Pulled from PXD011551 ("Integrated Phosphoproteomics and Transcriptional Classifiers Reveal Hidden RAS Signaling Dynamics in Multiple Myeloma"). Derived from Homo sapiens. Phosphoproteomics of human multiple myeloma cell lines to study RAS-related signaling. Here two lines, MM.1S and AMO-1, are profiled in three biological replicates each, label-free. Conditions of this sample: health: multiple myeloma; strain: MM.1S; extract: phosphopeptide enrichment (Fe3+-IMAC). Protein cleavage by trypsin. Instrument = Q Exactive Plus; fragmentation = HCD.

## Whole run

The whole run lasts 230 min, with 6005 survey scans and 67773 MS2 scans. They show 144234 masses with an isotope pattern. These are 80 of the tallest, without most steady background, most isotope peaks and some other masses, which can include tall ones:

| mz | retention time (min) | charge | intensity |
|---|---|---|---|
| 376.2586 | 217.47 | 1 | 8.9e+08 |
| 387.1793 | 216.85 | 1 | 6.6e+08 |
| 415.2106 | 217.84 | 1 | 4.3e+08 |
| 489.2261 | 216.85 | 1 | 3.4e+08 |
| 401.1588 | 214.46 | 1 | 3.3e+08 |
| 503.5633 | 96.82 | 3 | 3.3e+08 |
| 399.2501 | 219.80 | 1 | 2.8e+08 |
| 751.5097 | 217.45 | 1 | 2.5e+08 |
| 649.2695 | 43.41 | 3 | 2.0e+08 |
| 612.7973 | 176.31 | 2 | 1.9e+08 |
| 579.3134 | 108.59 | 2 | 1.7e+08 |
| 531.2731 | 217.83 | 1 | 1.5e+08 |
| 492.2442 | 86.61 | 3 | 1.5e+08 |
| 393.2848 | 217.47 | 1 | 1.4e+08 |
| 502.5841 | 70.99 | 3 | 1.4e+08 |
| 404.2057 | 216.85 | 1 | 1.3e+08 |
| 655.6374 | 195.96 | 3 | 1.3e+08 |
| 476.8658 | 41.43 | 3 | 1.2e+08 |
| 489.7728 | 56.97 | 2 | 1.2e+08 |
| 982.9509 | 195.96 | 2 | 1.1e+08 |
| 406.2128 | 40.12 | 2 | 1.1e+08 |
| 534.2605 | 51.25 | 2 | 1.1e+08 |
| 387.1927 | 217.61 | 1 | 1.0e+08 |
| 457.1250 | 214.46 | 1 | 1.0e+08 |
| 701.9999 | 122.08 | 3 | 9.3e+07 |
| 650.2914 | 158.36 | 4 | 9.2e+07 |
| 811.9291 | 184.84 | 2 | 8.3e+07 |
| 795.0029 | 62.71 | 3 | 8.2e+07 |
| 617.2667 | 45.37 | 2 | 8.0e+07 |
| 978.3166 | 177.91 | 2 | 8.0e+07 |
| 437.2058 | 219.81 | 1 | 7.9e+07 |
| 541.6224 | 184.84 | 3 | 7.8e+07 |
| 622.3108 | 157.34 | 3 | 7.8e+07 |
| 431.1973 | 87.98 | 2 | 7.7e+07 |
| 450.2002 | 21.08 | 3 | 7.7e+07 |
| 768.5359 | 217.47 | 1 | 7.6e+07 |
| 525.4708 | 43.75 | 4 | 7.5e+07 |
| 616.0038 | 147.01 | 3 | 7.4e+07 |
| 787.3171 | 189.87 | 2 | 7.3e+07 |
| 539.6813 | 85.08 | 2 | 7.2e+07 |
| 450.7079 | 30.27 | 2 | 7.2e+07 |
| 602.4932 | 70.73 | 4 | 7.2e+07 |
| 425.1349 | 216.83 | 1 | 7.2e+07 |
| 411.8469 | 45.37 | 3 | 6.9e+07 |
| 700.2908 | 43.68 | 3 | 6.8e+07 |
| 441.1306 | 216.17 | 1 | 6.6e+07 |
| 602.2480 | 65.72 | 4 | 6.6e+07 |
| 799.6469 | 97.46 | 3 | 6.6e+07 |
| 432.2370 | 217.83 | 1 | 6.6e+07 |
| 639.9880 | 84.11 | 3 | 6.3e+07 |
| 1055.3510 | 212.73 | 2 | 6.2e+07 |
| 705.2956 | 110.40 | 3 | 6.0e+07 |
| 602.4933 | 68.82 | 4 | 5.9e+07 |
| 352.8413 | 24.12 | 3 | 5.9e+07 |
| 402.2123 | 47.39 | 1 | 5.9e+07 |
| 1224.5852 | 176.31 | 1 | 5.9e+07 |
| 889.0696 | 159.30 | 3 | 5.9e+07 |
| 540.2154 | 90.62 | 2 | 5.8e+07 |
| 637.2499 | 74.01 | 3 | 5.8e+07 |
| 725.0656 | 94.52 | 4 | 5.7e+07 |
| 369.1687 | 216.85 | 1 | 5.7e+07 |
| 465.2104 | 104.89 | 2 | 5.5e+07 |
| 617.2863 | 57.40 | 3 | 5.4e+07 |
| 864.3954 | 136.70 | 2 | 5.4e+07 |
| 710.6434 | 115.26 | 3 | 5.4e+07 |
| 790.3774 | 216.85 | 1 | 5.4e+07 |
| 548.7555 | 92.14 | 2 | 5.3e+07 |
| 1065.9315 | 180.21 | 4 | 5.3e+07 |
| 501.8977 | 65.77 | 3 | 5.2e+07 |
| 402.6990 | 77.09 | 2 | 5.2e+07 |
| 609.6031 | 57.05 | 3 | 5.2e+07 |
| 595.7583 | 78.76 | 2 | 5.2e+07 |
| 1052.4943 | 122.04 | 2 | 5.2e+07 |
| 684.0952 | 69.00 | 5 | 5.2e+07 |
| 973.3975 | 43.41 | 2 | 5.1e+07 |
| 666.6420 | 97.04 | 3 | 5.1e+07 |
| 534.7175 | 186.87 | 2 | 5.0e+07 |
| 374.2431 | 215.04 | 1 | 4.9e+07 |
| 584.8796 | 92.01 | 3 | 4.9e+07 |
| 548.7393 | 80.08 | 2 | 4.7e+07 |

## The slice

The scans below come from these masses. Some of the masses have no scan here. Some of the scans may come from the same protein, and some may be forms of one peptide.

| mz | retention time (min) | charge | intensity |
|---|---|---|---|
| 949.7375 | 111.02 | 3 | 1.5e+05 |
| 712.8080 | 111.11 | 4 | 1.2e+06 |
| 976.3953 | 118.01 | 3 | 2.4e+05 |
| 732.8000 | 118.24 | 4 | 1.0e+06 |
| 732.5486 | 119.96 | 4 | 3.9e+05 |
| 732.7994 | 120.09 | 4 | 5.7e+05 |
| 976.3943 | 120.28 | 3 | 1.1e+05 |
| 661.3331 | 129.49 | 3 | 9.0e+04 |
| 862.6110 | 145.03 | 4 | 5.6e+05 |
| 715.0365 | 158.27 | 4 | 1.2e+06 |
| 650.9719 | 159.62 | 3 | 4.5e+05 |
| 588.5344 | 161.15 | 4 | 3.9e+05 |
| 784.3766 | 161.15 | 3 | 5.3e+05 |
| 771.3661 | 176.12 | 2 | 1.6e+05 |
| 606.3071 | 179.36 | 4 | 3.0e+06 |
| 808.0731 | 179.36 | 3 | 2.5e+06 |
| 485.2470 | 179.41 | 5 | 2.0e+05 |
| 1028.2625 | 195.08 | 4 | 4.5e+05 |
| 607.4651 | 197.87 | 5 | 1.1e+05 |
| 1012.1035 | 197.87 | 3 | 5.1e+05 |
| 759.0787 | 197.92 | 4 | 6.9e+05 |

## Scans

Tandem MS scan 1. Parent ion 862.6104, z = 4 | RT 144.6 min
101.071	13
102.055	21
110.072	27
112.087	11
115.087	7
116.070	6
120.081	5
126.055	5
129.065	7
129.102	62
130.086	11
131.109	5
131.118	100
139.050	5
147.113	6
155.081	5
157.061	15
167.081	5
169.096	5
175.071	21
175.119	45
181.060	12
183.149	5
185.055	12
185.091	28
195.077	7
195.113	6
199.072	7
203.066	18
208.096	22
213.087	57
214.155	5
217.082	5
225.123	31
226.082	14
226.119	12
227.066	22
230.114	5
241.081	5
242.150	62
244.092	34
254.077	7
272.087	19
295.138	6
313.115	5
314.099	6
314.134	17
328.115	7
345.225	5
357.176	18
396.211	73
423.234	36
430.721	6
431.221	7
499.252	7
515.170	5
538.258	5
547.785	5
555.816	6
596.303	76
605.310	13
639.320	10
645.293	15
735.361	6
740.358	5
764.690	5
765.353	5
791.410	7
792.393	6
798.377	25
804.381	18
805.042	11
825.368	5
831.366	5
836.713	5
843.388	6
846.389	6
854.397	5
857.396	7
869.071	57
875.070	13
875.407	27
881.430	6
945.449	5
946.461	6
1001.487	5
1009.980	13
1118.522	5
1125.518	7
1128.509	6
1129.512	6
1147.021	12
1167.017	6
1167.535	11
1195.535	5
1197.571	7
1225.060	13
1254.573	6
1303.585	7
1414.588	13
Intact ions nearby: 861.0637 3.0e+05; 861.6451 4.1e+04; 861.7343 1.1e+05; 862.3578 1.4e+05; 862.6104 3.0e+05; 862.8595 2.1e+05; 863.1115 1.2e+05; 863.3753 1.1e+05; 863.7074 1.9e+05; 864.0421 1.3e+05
Likeliest peptide: LQDSSDPDTGSEEEGSSRLS[+79.9663]PPHS[+79.9663]PRDFTR selected as M+1
Confidence: toss-up
Close rivals: LQDSSDPDTGS[+79.9663]EEEGSSRLSPPHS[+79.9663]PRDFTR selected as M+1 (long shot); LQDSSDPDTGSEEEGS[+79.9663]SRLSPPHS[+79.9663]PRDFTR selected as M+1 (long shot); LQDSSDPDTGSEEEGSS[+79.9663]RLSPPHS[+79.9663]PRDFTR selected as M+1 (long shot)
Positional isomers that this scan does not fully resolve.
From: Rho guanine nucleotide exchange factor 2 (ARHGEF2, Q92974)
Labelled peaks for the first candidate:
mz,ion
596.30,y10-98^2+
396.21,y6^2+
242.15,b2
175.12,y1
423.23,y3
225.12,b2-17
110.07,immonium H
102.06,immonium E
357.18,b3
314.13,internal-PDT
645.29,y10^2+
101.07,immonium Q
112.09,immonium R-17
791.41,y6
328.12,internal-DPD
499.25,y8-98^2+
431.22,y7-98^2+ M+1
430.72,y7-98^2+
1167.02,y20-98^2+
214.16,a2
1195.54,y21-98^2+
120.08,immonium F
538.26,y4

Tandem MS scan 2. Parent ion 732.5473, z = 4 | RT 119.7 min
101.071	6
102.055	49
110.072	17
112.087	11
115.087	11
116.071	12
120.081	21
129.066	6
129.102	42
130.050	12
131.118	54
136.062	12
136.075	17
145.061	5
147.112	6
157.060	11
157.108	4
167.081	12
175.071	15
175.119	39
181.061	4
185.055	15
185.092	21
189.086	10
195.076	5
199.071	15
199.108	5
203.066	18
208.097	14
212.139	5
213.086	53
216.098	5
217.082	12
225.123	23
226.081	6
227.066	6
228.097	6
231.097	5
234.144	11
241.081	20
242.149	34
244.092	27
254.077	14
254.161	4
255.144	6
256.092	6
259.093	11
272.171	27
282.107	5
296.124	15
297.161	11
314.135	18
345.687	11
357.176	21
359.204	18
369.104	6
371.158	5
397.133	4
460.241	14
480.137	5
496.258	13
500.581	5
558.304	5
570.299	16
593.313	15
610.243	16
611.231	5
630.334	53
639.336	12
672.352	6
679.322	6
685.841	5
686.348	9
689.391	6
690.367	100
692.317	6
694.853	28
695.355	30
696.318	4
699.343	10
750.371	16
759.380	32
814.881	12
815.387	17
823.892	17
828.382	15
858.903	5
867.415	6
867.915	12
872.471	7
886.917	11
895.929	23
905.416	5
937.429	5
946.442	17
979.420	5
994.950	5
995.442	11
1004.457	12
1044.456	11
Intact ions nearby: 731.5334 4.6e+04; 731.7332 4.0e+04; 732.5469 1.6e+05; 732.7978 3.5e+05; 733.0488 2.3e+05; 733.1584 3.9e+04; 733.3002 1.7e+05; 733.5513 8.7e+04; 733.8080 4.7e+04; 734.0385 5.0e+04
Likeliest peptide: LQDSS[+79.9663]DPDTGSEEEGSSRLS[+79.9663]PPHSPR
Confidence: toss-up
Close rivals: LQDS[+79.9663]SDPDTGSEEEGSSRLS[+79.9663]PPHSPR (long shot); LQDSS[+79.9663]DPDTGSEEEGSS[+79.9663]RLSPPHSPR (long shot)
Positional isomers that this scan does not fully resolve.
From: Rho guanine nucleotide exchange factor 2 (ARHGEF2, Q92974)
Labelled peaks for the first candidate:
mz,ion
690.37,y6
630.33,y12-98^2+
102.06,immonium E
175.12,y1
242.15,b2
695.36,y13-98^2+ M+1
694.85,y13-98^2+
272.17,y2
225.12,b2-17
895.93,y17-98^2+
357.18,b3
359.20,y3
314.14,internal-PDT
110.07,immonium H
946.44,y18-98^2+
823.89,y15-98^2+
296.12,internal-PDT-18
593.31,y5
496.26,y4
867.92,y16-98^2+ M+1
345.69,y6^2+
297.16,y5^2+
112.09,immonium R-17
995.44,y18^2+
872.47,y8-98
101.07,immonium Q
867.42,y16-98^2+
255.14,y2-17
679.32,y12^2+
672.35,y6-18
371.16,internal-PDTG
558.30,y10-98^2+
157.11,y1-18
254.16,y2-18

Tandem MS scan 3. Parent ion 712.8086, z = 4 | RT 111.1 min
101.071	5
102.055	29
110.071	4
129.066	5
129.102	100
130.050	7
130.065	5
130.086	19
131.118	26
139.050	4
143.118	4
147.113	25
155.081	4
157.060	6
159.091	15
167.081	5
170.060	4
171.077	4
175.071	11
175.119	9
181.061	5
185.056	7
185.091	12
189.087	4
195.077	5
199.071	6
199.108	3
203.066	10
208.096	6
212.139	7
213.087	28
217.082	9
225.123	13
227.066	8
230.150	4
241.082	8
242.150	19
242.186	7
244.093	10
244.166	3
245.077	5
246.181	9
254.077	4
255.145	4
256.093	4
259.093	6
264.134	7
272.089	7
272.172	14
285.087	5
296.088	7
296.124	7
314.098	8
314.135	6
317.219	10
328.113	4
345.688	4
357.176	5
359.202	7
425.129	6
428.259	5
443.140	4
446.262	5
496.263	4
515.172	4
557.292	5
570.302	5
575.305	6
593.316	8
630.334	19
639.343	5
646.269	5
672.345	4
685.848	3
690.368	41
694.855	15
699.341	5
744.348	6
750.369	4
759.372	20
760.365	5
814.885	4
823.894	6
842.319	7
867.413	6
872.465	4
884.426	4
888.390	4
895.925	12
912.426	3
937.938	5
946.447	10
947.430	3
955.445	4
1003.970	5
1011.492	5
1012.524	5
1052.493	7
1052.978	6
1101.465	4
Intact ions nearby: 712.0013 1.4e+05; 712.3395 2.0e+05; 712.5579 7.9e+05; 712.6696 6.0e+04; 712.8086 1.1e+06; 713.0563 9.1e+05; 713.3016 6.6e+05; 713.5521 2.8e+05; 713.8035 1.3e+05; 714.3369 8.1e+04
Likeliest peptide: LQDSSDPDTGSEEEGSSRLS[+79.9663]PPHSPR selected as M+1
Confidence: likely
Close rivals: LQDSSDPDTGSEEEGS[+79.9663]SRLSPPHSPR selected as M+1 (long shot); LQDSSDPDTGSEEEGSS[+79.9663]RLSPPHSPR selected as M+1 (long shot)
Positional isomers that this scan does not fully resolve.
From: Rho guanine nucleotide exchange factor 2 (ARHGEF2, Q92974)
Labelled peaks for the first candidate:
mz,ion
690.37,y6
102.06,immonium E
759.37,y14-98^2+
630.33,y12-98^2+
242.15,b2
694.86,y13-98^2+
272.17,y2
225.12,b2-17
895.93,y17-98^2+
946.45,y18-98^2+
175.12,y1
593.32,y5
296.12,internal-PDT-18
1052.49,y20-98^2+
359.20,y3
867.41,y16-98^2+
314.14,internal-PDT
823.89,y15-98^2+
575.31,y5-18
357.18,b3
1003.97,y19-98^2+
101.07,immonium Q
646.27,b6
345.69,y6^2+
255.15,y2-17
110.07,immonium H
328.11,internal-DPD
872.47,y8-98
496.26,y4

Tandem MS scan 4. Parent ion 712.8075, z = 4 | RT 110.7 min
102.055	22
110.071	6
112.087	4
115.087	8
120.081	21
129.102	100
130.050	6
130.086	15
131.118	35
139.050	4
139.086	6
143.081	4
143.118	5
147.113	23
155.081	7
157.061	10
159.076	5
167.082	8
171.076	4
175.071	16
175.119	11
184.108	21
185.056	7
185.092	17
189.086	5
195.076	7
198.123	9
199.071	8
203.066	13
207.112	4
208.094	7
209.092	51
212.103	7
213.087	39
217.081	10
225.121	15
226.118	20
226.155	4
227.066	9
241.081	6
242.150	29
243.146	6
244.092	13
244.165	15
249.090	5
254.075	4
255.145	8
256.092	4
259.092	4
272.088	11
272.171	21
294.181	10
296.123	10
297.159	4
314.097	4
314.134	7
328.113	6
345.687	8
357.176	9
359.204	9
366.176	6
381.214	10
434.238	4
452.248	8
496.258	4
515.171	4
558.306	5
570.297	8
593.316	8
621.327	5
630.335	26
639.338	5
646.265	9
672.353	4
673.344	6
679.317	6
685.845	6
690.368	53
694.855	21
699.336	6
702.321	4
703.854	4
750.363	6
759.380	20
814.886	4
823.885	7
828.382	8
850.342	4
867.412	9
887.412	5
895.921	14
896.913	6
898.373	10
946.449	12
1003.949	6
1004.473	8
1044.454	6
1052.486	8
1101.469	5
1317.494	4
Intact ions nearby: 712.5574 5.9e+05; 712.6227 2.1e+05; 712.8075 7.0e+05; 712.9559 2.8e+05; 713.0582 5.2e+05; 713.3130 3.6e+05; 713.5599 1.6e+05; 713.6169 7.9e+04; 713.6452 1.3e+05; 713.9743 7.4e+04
Likeliest peptide: LQDSSDPDTGSEEEGSSRLS[+79.9663]PPHSPR selected as M+1
Confidence: toss-up
Close rivals: LQDSSDPDTGSEEEGSS[+79.9663]RLSPPHSPR selected as M+1 (long shot); LQDSSDPDTGSEEEGS[+79.9663]SRLSPPHSPR selected as M+1 (long shot)
Positional isomers that this scan does not fully resolve.
From: Rho guanine nucleotide exchange factor 2 (ARHGEF2, Q92974)
Labelled peaks for the first candidate:
mz,ion
690.37,y6
242.15,b2
630.34,y12-98^2+
102.06,immonium E
694.86,y13-98^2+
272.17,y2
759.38,y7-98
225.12,b2-17
895.92,y17-98^2+
946.45,y18-98^2+
175.12,y1
296.12,internal-PDT-18
359.20,y3
867.41,y16-98^2+
357.18,b3
646.27,b6
1052.49,y20-98^2+
255.15,y2-17
593.32,y5
345.69,y6^2+
314.13,internal-PDT
823.89,y15-98^2+
328.11,internal-DPD
110.07,immonium H
1003.95,y19-98^2+
679.32,y12^2+
673.34,y6-17
1101.47,y20^2+
558.31,y10-98^2+
672.35,y6-18
112.09,immonium R-17
297.16,y5^2+
496.26,y4

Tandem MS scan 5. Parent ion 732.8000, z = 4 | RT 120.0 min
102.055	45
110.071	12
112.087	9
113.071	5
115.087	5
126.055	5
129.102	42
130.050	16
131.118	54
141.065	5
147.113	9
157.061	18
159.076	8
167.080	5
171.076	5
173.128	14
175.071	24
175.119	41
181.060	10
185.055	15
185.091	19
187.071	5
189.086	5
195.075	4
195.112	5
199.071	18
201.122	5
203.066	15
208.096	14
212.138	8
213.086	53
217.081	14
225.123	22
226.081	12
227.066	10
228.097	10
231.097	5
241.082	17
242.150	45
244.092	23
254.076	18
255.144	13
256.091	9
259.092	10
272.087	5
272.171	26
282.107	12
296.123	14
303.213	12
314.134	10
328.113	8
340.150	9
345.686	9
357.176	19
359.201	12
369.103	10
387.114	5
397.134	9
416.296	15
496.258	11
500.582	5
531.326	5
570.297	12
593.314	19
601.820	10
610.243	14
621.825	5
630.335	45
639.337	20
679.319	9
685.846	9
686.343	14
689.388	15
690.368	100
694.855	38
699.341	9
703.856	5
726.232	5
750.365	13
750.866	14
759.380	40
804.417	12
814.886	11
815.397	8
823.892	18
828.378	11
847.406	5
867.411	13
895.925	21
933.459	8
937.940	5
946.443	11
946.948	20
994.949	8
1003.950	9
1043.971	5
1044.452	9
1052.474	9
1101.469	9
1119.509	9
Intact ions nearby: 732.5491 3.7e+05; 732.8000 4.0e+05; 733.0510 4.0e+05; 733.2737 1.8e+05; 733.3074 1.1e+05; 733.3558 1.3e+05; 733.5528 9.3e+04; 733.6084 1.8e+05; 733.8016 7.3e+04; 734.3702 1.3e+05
Likeliest peptide: LQDS[+79.9663]SDPDTGSEEEGSSRLS[+79.9663]PPHSPR selected as M+1
Confidence: long shot
Close rivals: LQDSS[+79.9663]DPDTGSEEEGSSRLS[+79.9663]PPHSPR selected as M+1 (long shot); LQDS[+79.9663]SDPDTGSEEEGS[+79.9663]SRLSPPHSPR selected as M+1 (long shot); LQDSS[+79.9663]DPDTGSEEEGS[+79.9663]SRLSPPHSPR selected as M+1 (long shot)
Positional isomers that this scan does not fully resolve.
From: Rho guanine nucleotide exchange factor 2 (ARHGEF2, Q92974), if the peptide is right
Labelled peaks for the first candidate:
mz,ion
690.37,y6
630.34,y12-98^2+
102.06,immonium E
242.15,b2
175.12,y1
759.38,y7-98
694.86,y13-98^2+
272.17,y2
225.12,b2-17
895.93,y17-98^2+
946.95,y18-98^2+ M+1
593.31,y5
357.18,b3
823.89,y15-98^2+
296.12,internal-PDT-18
255.14,y2-17
867.41,y16-98^2+
110.07,immonium H
359.20,y3
946.44,y18-98^2+
496.26,y4
601.82,y11-98^2+
314.13,internal-PDT
1101.47,y20^2+
112.09,immonium R-17
1052.47,y20-98^2+
1003.95,y19-98^2+
340.15,b3-17
345.69,y6^2+
679.32,y12^2+
328.11,internal-DPD
726.23,b6

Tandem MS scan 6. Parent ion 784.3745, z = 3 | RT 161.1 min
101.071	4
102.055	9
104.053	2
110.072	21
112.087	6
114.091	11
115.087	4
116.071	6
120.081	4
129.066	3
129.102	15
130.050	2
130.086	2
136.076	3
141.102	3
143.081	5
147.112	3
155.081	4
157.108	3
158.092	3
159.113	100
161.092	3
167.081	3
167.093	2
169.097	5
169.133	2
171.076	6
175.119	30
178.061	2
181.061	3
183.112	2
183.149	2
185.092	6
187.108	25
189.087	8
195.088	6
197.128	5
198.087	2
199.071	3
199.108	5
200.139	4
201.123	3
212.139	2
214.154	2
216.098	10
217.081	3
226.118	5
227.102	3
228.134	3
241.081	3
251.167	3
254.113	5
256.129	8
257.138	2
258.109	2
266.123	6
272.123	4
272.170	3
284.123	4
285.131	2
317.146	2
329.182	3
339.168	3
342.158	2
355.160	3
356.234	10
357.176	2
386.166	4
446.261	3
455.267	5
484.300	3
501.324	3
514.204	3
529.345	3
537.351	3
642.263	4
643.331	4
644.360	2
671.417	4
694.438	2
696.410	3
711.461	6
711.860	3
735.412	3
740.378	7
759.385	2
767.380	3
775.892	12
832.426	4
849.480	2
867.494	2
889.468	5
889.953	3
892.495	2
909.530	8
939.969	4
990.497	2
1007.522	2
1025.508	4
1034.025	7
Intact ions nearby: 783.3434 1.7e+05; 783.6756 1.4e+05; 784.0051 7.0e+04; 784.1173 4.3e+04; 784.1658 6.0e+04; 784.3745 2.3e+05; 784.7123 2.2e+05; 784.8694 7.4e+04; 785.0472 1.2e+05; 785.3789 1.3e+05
Likeliest peptide: SVSTTNIAGHFNDES[+79.9663]PLGLRR
Confidence: near certain
Close rivals: none
From: Rho guanine nucleotide exchange factor 2 (ARHGEF2, Q92974)
Labelled peaks:
mz,ion
159.11,a2
175.12,y1
187.11,b2
110.07,immonium H
775.89,y14-98^2+
356.23,y6^2+
216.10,internal-TN
102.06,immonium E
256.13,b3-18
189.09,internal-ST
909.53,y8-98
1034.03,y19-98^2+
740.38,y13-98^2+
266.12,internal-AGH
171.08,internal-ST-18
112.09,immonium R-17
195.09,internal-GH
711.46,y6
455.27,y8-98^2+
169.10,b2-18
889.47,y16-98^2+
643.33,y11-98^2+
101.07,internal-AG-28
120.08,immonium F
200.14,internal-NI-28
711.86,y12-98^2+
161.09,internal-ST-28
514.20,internal-HFND
228.13,internal-NI
129.07,internal-AG
158.09,y1-17
484.30,y4-17
157.11,y1-18
251.17,y4^2+
329.18,internal-TNI
537.35,internal-PLGLR
501.32,y4
167.09,internal-GH-28
694.44,y6-17
990.50,y18-98^2+
357.18,b4-18
317.15,internal-TTN
198.09,internal-TN-18
342.16,internal-GHF

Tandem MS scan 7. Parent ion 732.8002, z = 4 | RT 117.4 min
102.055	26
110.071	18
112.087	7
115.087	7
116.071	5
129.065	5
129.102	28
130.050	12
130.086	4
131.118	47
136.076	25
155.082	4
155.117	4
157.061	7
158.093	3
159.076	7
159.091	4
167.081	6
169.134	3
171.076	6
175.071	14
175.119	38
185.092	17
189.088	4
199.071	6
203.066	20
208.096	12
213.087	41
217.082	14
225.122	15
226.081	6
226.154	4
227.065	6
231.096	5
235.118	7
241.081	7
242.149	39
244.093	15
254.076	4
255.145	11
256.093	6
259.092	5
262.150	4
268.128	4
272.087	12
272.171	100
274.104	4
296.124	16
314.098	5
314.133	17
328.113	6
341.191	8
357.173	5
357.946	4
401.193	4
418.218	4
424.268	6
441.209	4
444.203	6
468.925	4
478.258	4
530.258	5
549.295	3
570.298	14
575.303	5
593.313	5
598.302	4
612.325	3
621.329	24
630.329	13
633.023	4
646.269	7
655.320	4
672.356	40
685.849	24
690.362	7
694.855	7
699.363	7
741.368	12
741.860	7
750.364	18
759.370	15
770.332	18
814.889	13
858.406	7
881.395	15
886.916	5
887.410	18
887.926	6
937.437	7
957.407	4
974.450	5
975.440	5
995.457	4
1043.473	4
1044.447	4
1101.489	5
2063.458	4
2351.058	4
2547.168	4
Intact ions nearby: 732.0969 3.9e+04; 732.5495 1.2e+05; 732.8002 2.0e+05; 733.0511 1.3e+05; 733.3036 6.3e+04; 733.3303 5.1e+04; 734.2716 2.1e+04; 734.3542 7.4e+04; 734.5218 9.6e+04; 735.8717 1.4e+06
Likeliest peptide: LQDSSDPDTGS[+79.9663]EEEGSSRLSPPHS[+79.9663]PR selected as M+1
Confidence: long shot
Close rivals: LQDSSDPDT[+79.9663]GSEEEGSSRLSPPHS[+79.9663]PR selected as M+1 (long shot); LQDSS[+79.9663]DPDTGSEEEGSSRLSPPHS[+79.9663]PR selected as M+1 (long shot)
Positional isomers that this scan does not fully resolve.
From: Rho guanine nucleotide exchange factor 2 (ARHGEF2, Q92974)
Labelled peaks for the first candidate:
mz,ion
272.17,y2
672.36,y6-98
242.15,b2
175.12,y1
102.06,immonium E
110.07,immonium H
770.33,y6
314.13,internal-PDT
296.12,internal-PDT-18
225.12,b2-17
759.37,y14-98^2+
630.33,y12-98^2+
255.15,y2-17
341.19,y3-98
112.09,immonium R-17
646.27,b6
694.86,y13-98^2+
256.09,internal-DTG-18
328.11,internal-DPD
444.20,b4
357.17,b3
575.30,y5-98
274.10,internal-DTG
478.26,y4-98
158.09,y1-17

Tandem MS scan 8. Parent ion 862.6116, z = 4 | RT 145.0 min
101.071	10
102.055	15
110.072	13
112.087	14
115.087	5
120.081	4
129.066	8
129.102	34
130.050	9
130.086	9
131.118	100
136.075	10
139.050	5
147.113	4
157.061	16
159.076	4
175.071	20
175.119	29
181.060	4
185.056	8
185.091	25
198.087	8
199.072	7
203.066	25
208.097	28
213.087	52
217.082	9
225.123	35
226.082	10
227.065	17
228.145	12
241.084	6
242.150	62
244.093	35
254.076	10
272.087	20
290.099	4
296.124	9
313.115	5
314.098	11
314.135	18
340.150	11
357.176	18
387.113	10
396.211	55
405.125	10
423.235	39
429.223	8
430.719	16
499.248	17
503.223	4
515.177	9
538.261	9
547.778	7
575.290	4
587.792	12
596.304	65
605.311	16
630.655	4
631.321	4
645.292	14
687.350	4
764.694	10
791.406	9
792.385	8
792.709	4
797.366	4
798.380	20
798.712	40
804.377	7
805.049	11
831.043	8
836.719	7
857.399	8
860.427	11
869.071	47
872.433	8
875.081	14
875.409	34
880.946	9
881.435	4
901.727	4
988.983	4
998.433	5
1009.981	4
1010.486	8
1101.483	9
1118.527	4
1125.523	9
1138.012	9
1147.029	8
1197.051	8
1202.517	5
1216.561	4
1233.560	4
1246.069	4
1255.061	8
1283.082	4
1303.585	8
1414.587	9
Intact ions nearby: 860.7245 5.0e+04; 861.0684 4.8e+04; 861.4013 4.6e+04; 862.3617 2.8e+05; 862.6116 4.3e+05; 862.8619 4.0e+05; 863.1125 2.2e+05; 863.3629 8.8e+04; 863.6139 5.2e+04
Likeliest peptide: LQDSSDPDTGSEEEGSSRLS[+79.9663]PPHS[+79.9663]PRDFTR selected as M+1
Confidence: long shot
Close rivals: LQDSS[+79.9663]DPDTGSEEEGSSRLSPPHS[+79.9663]PRDFTR selected as M+1 (long shot); LQDS[+79.9663]SDPDTGSEEEGSSRLSPPHS[+79.9663]PRDFTR selected as M+1 (long shot); LQDSSDPDTGS[+79.9663]EEEGSSRLSPPHS[+79.9663]PRDFTR selected as M+1 (long shot)
Positional isomers that this scan does not fully resolve.
From: Rho guanine nucleotide exchange factor 2 (ARHGEF2, Q92974), if the peptide is right
Labelled peaks for the first candidate:
mz,ion
596.30,y10-98^2+
242.15,b2
396.21,y6^2+
423.24,y3
225.12,b2-17
175.12,y1
272.09,internal-DSS-18
357.18,b3
314.14,internal-PDT
499.25,y8-98^2+
430.72,y7-98^2+
102.06,immonium E
645.29,y10^2+
112.09,immonium R-17
110.07,immonium H
340.15,b3-17
405.13,internal-DSSD
101.07,immonium Q
538.26,y4
296.12,internal-PDT-18
547.78,y9-98^2+
290.10,internal-DSS
120.08,immonium F

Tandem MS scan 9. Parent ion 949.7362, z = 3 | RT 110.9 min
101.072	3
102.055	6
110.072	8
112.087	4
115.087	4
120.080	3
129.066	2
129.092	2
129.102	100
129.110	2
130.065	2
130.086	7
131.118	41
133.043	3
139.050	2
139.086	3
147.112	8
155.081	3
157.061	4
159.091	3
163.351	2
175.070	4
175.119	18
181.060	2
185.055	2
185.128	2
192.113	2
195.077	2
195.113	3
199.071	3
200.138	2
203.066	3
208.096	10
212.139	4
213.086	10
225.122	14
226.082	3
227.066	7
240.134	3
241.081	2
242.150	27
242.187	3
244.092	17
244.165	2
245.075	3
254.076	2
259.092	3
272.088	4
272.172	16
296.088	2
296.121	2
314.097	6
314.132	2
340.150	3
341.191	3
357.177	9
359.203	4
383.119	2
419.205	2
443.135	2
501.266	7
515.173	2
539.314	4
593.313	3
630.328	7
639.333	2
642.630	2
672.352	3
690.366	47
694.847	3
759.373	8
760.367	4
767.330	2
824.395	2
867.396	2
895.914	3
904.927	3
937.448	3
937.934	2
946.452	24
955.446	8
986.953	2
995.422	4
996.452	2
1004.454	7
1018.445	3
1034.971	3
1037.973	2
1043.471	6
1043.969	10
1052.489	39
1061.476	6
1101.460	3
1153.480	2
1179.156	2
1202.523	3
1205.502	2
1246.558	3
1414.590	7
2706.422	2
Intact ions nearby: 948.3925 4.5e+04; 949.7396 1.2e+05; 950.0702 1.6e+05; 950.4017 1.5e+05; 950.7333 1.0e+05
Likeliest peptide: LQDSSDPDTGSEEEGSSRLS[+79.9663]PPHSPR
Confidence: likely
Close rivals: LQDSSDPDTGSEEEGS[+79.9663]SRLSPPHSPR (long shot); LQDSSDPDTGSEEEGSS[+79.9663]RLSPPHSPR (long shot)
Positional isomers that this scan does not fully resolve.
From: Rho guanine nucleotide exchange factor 2 (ARHGEF2, Q92974)
Labelled peaks for the first candidate:
mz,ion
690.37,y6
1052.49,y20-98^2+
242.15,b2
946.45,y18-98^2+
175.12,y1
272.17,y2
225.12,b2-17
357.18,b3
110.07,immonium H
759.37,y14-98^2+
630.33,y12-98^2+
102.06,immonium E
359.20,y3
112.09,immonium R-17
895.91,y17-98^2+
694.85,y13-98^2+
593.31,y5
101.07,immonium Q
341.19,y3-18
672.35,y6-18
340.15,b3-17
314.13,internal-PDT
419.21,internal-PPHS

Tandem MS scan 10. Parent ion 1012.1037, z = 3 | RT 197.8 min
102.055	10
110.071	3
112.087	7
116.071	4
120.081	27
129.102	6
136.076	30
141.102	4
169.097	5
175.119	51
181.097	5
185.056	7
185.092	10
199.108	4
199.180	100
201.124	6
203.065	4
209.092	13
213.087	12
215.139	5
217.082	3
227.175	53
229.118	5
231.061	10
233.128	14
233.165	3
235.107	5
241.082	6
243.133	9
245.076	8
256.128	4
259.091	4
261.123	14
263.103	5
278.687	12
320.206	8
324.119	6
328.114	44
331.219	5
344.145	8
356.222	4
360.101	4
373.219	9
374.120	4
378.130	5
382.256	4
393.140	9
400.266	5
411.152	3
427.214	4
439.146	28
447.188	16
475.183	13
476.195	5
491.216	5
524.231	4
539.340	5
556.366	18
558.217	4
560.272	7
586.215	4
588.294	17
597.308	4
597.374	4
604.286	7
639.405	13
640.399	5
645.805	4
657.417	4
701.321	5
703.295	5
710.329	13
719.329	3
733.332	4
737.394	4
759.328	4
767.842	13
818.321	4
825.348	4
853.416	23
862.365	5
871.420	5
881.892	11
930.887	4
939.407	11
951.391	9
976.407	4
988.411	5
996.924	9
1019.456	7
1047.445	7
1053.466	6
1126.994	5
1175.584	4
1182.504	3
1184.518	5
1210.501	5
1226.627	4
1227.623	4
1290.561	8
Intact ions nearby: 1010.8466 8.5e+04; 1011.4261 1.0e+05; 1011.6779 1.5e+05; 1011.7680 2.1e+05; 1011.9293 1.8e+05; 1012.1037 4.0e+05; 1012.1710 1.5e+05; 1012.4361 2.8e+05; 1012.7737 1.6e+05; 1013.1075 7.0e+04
Likeliest peptide: ILEPDDFLDDLDDEDYEEDT[+79.9663]PKRR selected as M+1
Confidence: likely
Close rivals: none
From: Zinc finger protein ubi-d4 (DPF2, Q92785), if the peptide is right
Labelled peaks:
mz,ion
199.18,a2
227.18,b2
175.12,y1
328.11,internal-PDD
136.08,immonium Y
120.08,immonium F
556.37,y4
588.29,y9-98^2+
475.18,internal-PDDF
639.41,y5-98
710.33,y11-98^2+
767.84,y12-98^2+
213.09,internal-PD
278.69,y4^2+
881.89,y14-98^2+
939.41,y15-98^2+
231.06,internal-DD
185.09,internal-PD-28
102.06,immonium E
243.13,internal-LE
996.92,y16-98^2+
320.21,y5-98^2+
245.08,internal-DE
1290.56,y21-98^2+
344.15,internal-LDD
112.09,immonium R-17
241.08,internal-EE-18
201.12,internal-LD-28
1053.47,y17-98^2+
229.12,internal-LD
1126.99,y18-98^2+
988.41,y15^2+
215.14,internal-LE-28
378.13,internal-DDF
235.11,internal-DF-28
263.10,internal-DF
1184.52,y19-98^2+
539.34,y4-17
331.22,y2
703.30,internal-PDDFLD
491.22,internal-DDFL
360.10,internal-DDE
1175.58,y9-98
825.35,y13-98^2+
356.22,b3
737.39,y5
374.12,internal-EED
645.81,y10-98^2+
203.07,internal-DD-28
930.89,y14^2+
259.09,internal-EE
759.33,y11^2+
382.26,internal-PKR
217.08,internal-DE-28

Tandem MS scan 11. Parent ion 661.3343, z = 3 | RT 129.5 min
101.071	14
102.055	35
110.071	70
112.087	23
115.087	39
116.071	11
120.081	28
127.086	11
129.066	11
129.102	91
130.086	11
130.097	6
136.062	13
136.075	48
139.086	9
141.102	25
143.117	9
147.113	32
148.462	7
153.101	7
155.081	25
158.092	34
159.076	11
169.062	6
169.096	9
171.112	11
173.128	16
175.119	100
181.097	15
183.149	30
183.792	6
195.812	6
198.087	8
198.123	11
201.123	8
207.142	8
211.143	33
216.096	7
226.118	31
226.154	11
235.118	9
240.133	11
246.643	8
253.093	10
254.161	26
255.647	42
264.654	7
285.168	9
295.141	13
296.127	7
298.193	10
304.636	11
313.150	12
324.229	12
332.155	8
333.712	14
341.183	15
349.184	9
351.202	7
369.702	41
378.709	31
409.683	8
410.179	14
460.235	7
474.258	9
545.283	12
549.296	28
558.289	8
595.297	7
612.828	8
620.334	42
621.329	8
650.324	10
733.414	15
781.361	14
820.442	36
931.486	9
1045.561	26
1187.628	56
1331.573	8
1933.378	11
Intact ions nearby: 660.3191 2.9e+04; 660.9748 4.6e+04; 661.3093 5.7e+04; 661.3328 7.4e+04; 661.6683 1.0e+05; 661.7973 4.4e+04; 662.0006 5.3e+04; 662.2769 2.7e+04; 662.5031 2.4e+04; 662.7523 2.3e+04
Likeliest peptide: QRRS[+79.9663]LDTPQSLASLSSR
Confidence: toss-up
Close rivals: QRRSLDT[+79.9663]PQSLASLSSR (toss-up)
Positional isomers that this scan does not fully resolve.
From: Protein WWC3 (WWC3, Q9ULE0)
Labelled peaks for the first candidate:
mz,ion
175.12,y1
255.65,b4-98^2+
620.33,y6
369.70,b6-98^2+
820.44,y8
158.09,y1-17
549.30,y5
1045.56,y10
112.09,immonium R-17
733.41,y7
410.18,b6-17^2+
101.07,a1
295.14,internal-PQS-18
313.15,internal-PQS
304.64,b4^2+
349.18,y3
931.49,y9-17
285.17,b2
409.68,b6-18^2+
332.16,y3-17
296.13,b4-17^2+

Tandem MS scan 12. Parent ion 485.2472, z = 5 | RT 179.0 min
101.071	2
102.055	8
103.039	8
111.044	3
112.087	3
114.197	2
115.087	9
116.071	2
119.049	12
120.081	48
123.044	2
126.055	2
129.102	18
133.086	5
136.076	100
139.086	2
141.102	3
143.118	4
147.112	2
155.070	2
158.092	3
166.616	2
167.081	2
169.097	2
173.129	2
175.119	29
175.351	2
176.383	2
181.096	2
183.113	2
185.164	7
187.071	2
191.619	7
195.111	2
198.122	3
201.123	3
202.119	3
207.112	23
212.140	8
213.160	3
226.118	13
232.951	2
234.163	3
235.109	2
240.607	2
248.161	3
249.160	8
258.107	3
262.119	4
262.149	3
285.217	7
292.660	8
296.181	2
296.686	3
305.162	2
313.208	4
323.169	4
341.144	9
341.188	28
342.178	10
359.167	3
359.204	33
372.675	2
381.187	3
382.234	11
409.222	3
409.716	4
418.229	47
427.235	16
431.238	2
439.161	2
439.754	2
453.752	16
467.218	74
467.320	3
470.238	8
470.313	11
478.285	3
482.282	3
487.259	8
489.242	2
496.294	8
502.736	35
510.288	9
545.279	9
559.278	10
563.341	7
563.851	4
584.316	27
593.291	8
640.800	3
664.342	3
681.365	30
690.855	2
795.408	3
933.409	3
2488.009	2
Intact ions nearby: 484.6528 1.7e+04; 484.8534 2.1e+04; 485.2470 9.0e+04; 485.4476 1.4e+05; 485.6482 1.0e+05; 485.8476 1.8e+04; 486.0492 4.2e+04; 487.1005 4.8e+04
Likeliest peptide: RRS[+79.9663]LPAGDALYLSFNPPQPSR
Confidence: near certain
Close rivals: none
From: Rho guanine nucleotide exchange factor 2 (ARHGEF2, Q92974)
Labelled peaks:
mz,ion
136.08,immonium Y
467.22,b8^2+
120.08,immonium F
418.23,b8-98^2+
502.74,b9^2+
359.20,y3
681.37,y6
175.12,y1
341.19,y6^2+
584.32,y5
207.11,internal-SF-28
453.75,b9-98^2+
226.12,internal-PQ
382.23,b3-98
559.28,b10^2+
342.18,y3-17
341.14,internal-PAGD
510.29,b10-98^2+
292.66,y5^2+
593.29,b4
470.24,y4-17
487.26,y4
191.62,b3-98^2+
285.22,a2
262.12,internal-FN
323.17,internal-PPQ
313.21,b2
664.34,y6-17
795.41,y7
248.16,b4-98^2+
198.12,internal-PQ-28
112.09,immonium R-17
201.12,internal-LS
158.09,y1-17
640.80,b11^2+
141.10,internal-PA-28
296.69,b5-98^2+
262.15,y2
169.10,internal-PA
187.07,internal-DA
235.11,internal-SF
173.13,internal-LS-28
372.68,b6-17^2+
240.61,b3^2+
183.11,internal-LS-18
296.18,b2-17
101.07,immonium Q
195.11,internal-PP

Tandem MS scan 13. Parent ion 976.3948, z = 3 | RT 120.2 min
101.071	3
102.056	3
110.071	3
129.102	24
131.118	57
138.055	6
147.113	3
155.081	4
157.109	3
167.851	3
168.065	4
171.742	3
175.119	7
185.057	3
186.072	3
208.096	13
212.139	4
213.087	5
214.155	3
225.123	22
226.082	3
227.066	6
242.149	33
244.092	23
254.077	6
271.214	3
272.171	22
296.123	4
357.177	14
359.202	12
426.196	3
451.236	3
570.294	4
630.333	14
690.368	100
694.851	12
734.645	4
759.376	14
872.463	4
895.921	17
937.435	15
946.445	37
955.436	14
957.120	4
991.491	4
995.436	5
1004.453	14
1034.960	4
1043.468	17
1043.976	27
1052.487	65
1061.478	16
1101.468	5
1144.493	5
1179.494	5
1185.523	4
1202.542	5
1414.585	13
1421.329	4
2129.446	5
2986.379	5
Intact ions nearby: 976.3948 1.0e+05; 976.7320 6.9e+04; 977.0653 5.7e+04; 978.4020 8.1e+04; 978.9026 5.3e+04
Likeliest peptide: LQDS[+79.9663]SDPDTGSEEEGSSRLS[+79.9663]PPHSPR
Confidence: long shot
Close rivals: LQDSS[+79.9663]DPDTGSEEEGSSRLS[+79.9663]PPHSPR (long shot); LQDS[+79.9663]SDPDTGSEEEGS[+79.9663]SRLSPPHSPR (long shot); LQDSS[+79.9663]DPDTGSEEEGS[+79.9663]SRLSPPHSPR (long shot)
Positional isomers that this scan does not fully resolve.
From: Rho guanine nucleotide exchange factor 2 (ARHGEF2, Q92974), if the peptide is right
Labelled peaks for the first candidate:
mz,ion
690.37,y6
1052.49,y20-98^2+
946.45,y18-98^2+
242.15,b2
244.09,internal-QD
272.17,y2
225.12,b2-17
895.92,y17-98^2+
630.33,y12-98^2+
357.18,b3
359.20,y3
694.85,y13-98^2+
175.12,y1
1101.47,y20^2+
995.44,y18^2+
213.09,internal-DP
426.20,b4-98
214.16,a2
101.07,immonium Q
102.06,immonium E
157.11,y1-18
110.07,immonium H

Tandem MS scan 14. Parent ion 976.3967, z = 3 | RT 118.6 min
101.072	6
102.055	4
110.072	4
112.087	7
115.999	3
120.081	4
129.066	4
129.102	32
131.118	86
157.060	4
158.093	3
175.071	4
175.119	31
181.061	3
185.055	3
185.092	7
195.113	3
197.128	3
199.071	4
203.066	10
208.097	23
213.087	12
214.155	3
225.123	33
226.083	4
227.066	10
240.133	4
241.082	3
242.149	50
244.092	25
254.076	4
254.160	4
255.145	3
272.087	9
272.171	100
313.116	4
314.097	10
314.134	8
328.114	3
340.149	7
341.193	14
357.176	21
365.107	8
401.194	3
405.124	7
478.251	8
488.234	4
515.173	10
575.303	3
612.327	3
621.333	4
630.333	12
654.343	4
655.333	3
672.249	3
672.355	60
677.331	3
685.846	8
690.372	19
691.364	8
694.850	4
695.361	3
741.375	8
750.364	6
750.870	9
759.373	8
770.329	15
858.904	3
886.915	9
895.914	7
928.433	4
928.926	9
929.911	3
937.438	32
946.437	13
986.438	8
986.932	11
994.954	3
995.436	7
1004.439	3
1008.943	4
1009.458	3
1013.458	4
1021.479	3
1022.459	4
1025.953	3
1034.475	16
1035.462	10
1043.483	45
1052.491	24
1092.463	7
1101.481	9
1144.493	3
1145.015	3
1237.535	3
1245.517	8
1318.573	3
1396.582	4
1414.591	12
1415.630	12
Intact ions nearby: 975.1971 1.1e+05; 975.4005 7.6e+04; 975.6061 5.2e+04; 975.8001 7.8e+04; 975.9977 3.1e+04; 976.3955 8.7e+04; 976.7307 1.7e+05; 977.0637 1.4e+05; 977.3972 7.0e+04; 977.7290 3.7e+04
Likeliest peptide: LQDSS[+79.9663]DPDTGSEEEGSSRLSPPHS[+79.9663]PR
Confidence: toss-up
Close rivals: LQDS[+79.9663]SDPDTGSEEEGSSRLSPPHS[+79.9663]PR (toss-up)
Positional isomers that this scan does not fully resolve.
From: Rho guanine nucleotide exchange factor 2 (ARHGEF2, Q92974)
Labelled peaks for the first candidate:
mz,ion
272.17,y2
672.36,y6-98
242.15,b2
225.12,b2-17
175.12,y1
244.09,internal-QD
1052.49,y20-98^2+
357.18,b3
770.33,y6
341.19,y3-98
630.33,y12-98^2+
213.09,internal-DP
986.93,y18-18^2+ M+1
203.07,internal-DS
1101.48,y20^2+
759.37,y14-98^2+
478.25,y4-98
986.44,y18-18^2+
314.13,internal-PDT
1092.46,y20-18^2+
185.09,internal-SP
112.09,immonium R-17
995.44,y18^2+
895.91,y17-98^2+
340.15,b3-17
101.07,immonium Q
110.07,immonium H
157.06,internal-SS-18
175.07,internal-SS
254.16,y2-18
102.06,immonium E
694.85,y13-98^2+
214.16,a2
255.15,y2-17
195.11,internal-PP
185.06,internal-DS-18
328.11,internal-DPD
158.09,y1-17
575.30,y5-98

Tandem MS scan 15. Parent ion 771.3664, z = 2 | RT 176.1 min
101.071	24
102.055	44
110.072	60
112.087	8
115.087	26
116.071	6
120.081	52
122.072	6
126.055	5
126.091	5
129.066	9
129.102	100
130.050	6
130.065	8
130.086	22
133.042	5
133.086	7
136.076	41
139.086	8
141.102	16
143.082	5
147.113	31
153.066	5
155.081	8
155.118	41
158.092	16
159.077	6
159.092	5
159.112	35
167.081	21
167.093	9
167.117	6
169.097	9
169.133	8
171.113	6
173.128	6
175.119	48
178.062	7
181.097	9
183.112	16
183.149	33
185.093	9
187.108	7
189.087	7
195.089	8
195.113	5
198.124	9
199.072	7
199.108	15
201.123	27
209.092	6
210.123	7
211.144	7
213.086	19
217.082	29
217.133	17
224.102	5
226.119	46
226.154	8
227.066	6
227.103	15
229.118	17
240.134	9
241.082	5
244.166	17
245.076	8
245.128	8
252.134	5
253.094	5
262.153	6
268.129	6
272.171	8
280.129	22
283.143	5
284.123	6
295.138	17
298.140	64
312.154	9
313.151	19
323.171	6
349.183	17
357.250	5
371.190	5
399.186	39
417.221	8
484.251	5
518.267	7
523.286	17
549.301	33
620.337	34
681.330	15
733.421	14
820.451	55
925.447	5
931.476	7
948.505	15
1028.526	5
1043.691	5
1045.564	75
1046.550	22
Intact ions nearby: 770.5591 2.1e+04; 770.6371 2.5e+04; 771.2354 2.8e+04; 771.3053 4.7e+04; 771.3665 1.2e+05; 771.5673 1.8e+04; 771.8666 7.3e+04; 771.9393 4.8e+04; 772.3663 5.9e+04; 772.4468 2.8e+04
Likeliest peptide: SLDT[+79.9663]PQSLASLSSR
Confidence: likely
Close rivals: S[+79.9663]LDTPQSLASLSSR (long shot)
Positional isomers that this scan does not fully resolve.
From: Protein WWC3 (WWC3, Q9ULE0)
Labelled peaks for the first candidate:
mz,ion
1045.56,y10
298.14,b3-18
820.45,y8
175.12,y1
399.19,b4-98
620.34,y6
549.30,y5
201.12,b2
101.07,immonium Q
313.15,internal-PQS
295.14,internal-PQS-18
523.29,y10^2+
349.18,y3
183.11,b2-18
158.09,y1-17
948.51,y9
733.42,y7
112.09,immonium R-17
931.48,y9-17
173.13,a2
262.15,y2

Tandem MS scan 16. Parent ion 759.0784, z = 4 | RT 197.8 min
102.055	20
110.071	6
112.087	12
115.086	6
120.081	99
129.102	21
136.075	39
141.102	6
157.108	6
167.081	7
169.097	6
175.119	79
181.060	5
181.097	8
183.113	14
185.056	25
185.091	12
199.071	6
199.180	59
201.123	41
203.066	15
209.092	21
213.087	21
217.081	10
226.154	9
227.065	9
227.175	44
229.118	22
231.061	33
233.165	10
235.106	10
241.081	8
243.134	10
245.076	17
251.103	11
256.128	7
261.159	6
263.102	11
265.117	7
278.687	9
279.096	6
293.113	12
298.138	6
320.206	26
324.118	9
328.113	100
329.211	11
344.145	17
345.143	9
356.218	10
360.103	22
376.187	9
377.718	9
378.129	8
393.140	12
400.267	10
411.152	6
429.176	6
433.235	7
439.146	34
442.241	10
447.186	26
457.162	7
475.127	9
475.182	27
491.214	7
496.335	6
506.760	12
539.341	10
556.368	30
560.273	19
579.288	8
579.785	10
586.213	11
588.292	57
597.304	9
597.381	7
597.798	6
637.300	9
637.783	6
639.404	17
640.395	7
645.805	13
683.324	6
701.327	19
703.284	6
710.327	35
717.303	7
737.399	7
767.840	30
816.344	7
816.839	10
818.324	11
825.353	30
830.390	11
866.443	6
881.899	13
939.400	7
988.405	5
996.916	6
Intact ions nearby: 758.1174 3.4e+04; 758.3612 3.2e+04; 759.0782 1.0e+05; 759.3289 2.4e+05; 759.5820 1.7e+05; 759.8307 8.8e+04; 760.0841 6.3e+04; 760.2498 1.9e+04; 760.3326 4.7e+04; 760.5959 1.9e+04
Likeliest peptide: ILEPDDFLDDLDDEDYEEDT[+79.9663]PKRR
Confidence: near certain
Close rivals: none
From: Zinc finger protein ubi-d4 (DPF2, Q92785)
Labelled peaks:
mz,ion
328.11,internal-PDD
120.08,immonium F
175.12,y1
199.18,a2
588.29,y9-98^2+
227.18,b2
201.12,internal-LD-28
136.08,immonium Y
710.33,y11-98^2+
231.06,internal-DD
825.35,y13-98^2+
767.84,y12-98^2+
556.37,y4
475.18,internal-PDDF
320.21,y5-98^2+
229.12,internal-LD
360.10,internal-DDE
213.09,internal-PD
102.06,immonium E
245.08,internal-DE
344.15,internal-LDD
639.40,y5-98
203.07,internal-DD-28
881.90,y14-98^2+
645.81,y10-98^2+
293.11,internal-YE
112.09,immonium R-17
506.76,y8-98^2+
185.09,internal-PD-28
830.39,b7
263.10,internal-DF
251.10,internal-DY-28
217.08,internal-DE-28
442.24,y7-98^2+
356.22,b3
539.34,y4-17
243.13,internal-LE
233.17,internal-FL-28
235.11,internal-DF-28
278.69,y4^2+
376.19,internal-DFL
377.72,y6-98^2+
475.13,internal-DDED
227.07,internal-DE-18
226.15,internal-PK
378.13,internal-DDF
491.21,internal-DDFL
265.12,internal-YE-28
279.10,internal-DY
683.32,b6
261.16,internal-FL
157.11,y1-18
996.92,y16-98^2+
988.41,y15^2+

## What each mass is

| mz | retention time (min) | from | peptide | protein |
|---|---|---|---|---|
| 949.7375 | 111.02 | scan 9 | LQDSSDPDTGSEEEGSSRLS[+79.9663]PPHSPR (site uncertain) | ARHGEF2 |
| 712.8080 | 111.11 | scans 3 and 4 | LQDSSDPDTGSEEEGSSRLS[+79.9663]PPHSPR selected as M+1 (site uncertain) | ARHGEF2 |
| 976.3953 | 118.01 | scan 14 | LQDSS[+79.9663]DPDTGSEEEGSSRLSPPHS[+79.9663]PR (site uncertain) | ARHGEF2 |
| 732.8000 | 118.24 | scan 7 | LQDSSDPDTGS[+79.9663]EEEGSSRLSPPHS[+79.9663]PR selected as M+1 (site uncertain) | ARHGEF2 |
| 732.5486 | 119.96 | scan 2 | LQDSS[+79.9663]DPDTGSEEEGSSRLS[+79.9663]PPHSPR (site uncertain) | ARHGEF2 |
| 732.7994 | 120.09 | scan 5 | LQDS[+79.9663]SDPDTGSEEEGSSRLS[+79.9663]PPHSPR selected as M+1 (only a guess) | ARHGEF2, if the peptide is right |
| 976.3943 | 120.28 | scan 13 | LQDS[+79.9663]SDPDTGSEEEGSSRLS[+79.9663]PPHSPR (only a guess) | ARHGEF2, if the peptide is right |
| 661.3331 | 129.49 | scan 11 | QRRS[+79.9663]LDTPQSLASLSSR (site uncertain) | WWC3 |
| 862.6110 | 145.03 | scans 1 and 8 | LQDSSDPDTGSEEEGSSRLS[+79.9663]PPHS[+79.9663]PRDFTR selected as M+1 (site uncertain) | ARHGEF2 |
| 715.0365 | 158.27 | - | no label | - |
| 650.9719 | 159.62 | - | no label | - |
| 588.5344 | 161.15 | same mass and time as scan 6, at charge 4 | SVSTTNIAGHFNDES[+79.9663]PLGLRR | ARHGEF2 |
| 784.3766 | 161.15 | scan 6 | SVSTTNIAGHFNDES[+79.9663]PLGLRR | ARHGEF2 |
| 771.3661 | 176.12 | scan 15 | SLDT[+79.9663]PQSLASLSSR (site uncertain) | WWC3 |
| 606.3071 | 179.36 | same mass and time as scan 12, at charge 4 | RRS[+79.9663]LPAGDALYLSFNPPQPSR | ARHGEF2 |
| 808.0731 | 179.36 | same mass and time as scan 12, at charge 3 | RRS[+79.9663]LPAGDALYLSFNPPQPSR | ARHGEF2 |
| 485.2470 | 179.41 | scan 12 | RRS[+79.9663]LPAGDALYLSFNPPQPSR | ARHGEF2 |
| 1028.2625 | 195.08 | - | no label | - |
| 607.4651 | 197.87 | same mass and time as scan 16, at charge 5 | ILEPDDFLDDLDDEDYEEDT[+79.9663]PKRR | DPF2 |
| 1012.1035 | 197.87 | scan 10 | ILEPDDFLDDLDDEDYEEDT[+79.9663]PKRR selected as M+1 (uncertain) | DPF2, if the peptide is right |
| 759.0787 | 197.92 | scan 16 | ILEPDDFLDDLDDEDYEEDT[+79.9663]PKRR | DPF2 |

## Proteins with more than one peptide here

- Scans 1, 2, 3, 4, 6, 7, 9, 12 and 14: 4 peptides of Rho guanine nucleotide exchange factor 2 (ARHGEF2, Q92974). These scans cover residues 149-169, 884-904 and 937-966 of its 986 residues. Scans 5, 8 and 13 may belong here too.
- Scans 11 and 15: 2 peptides of Protein WWC3 (WWC3, Q9ULE0). These scans cover residues 563-579 of its 1216 residues.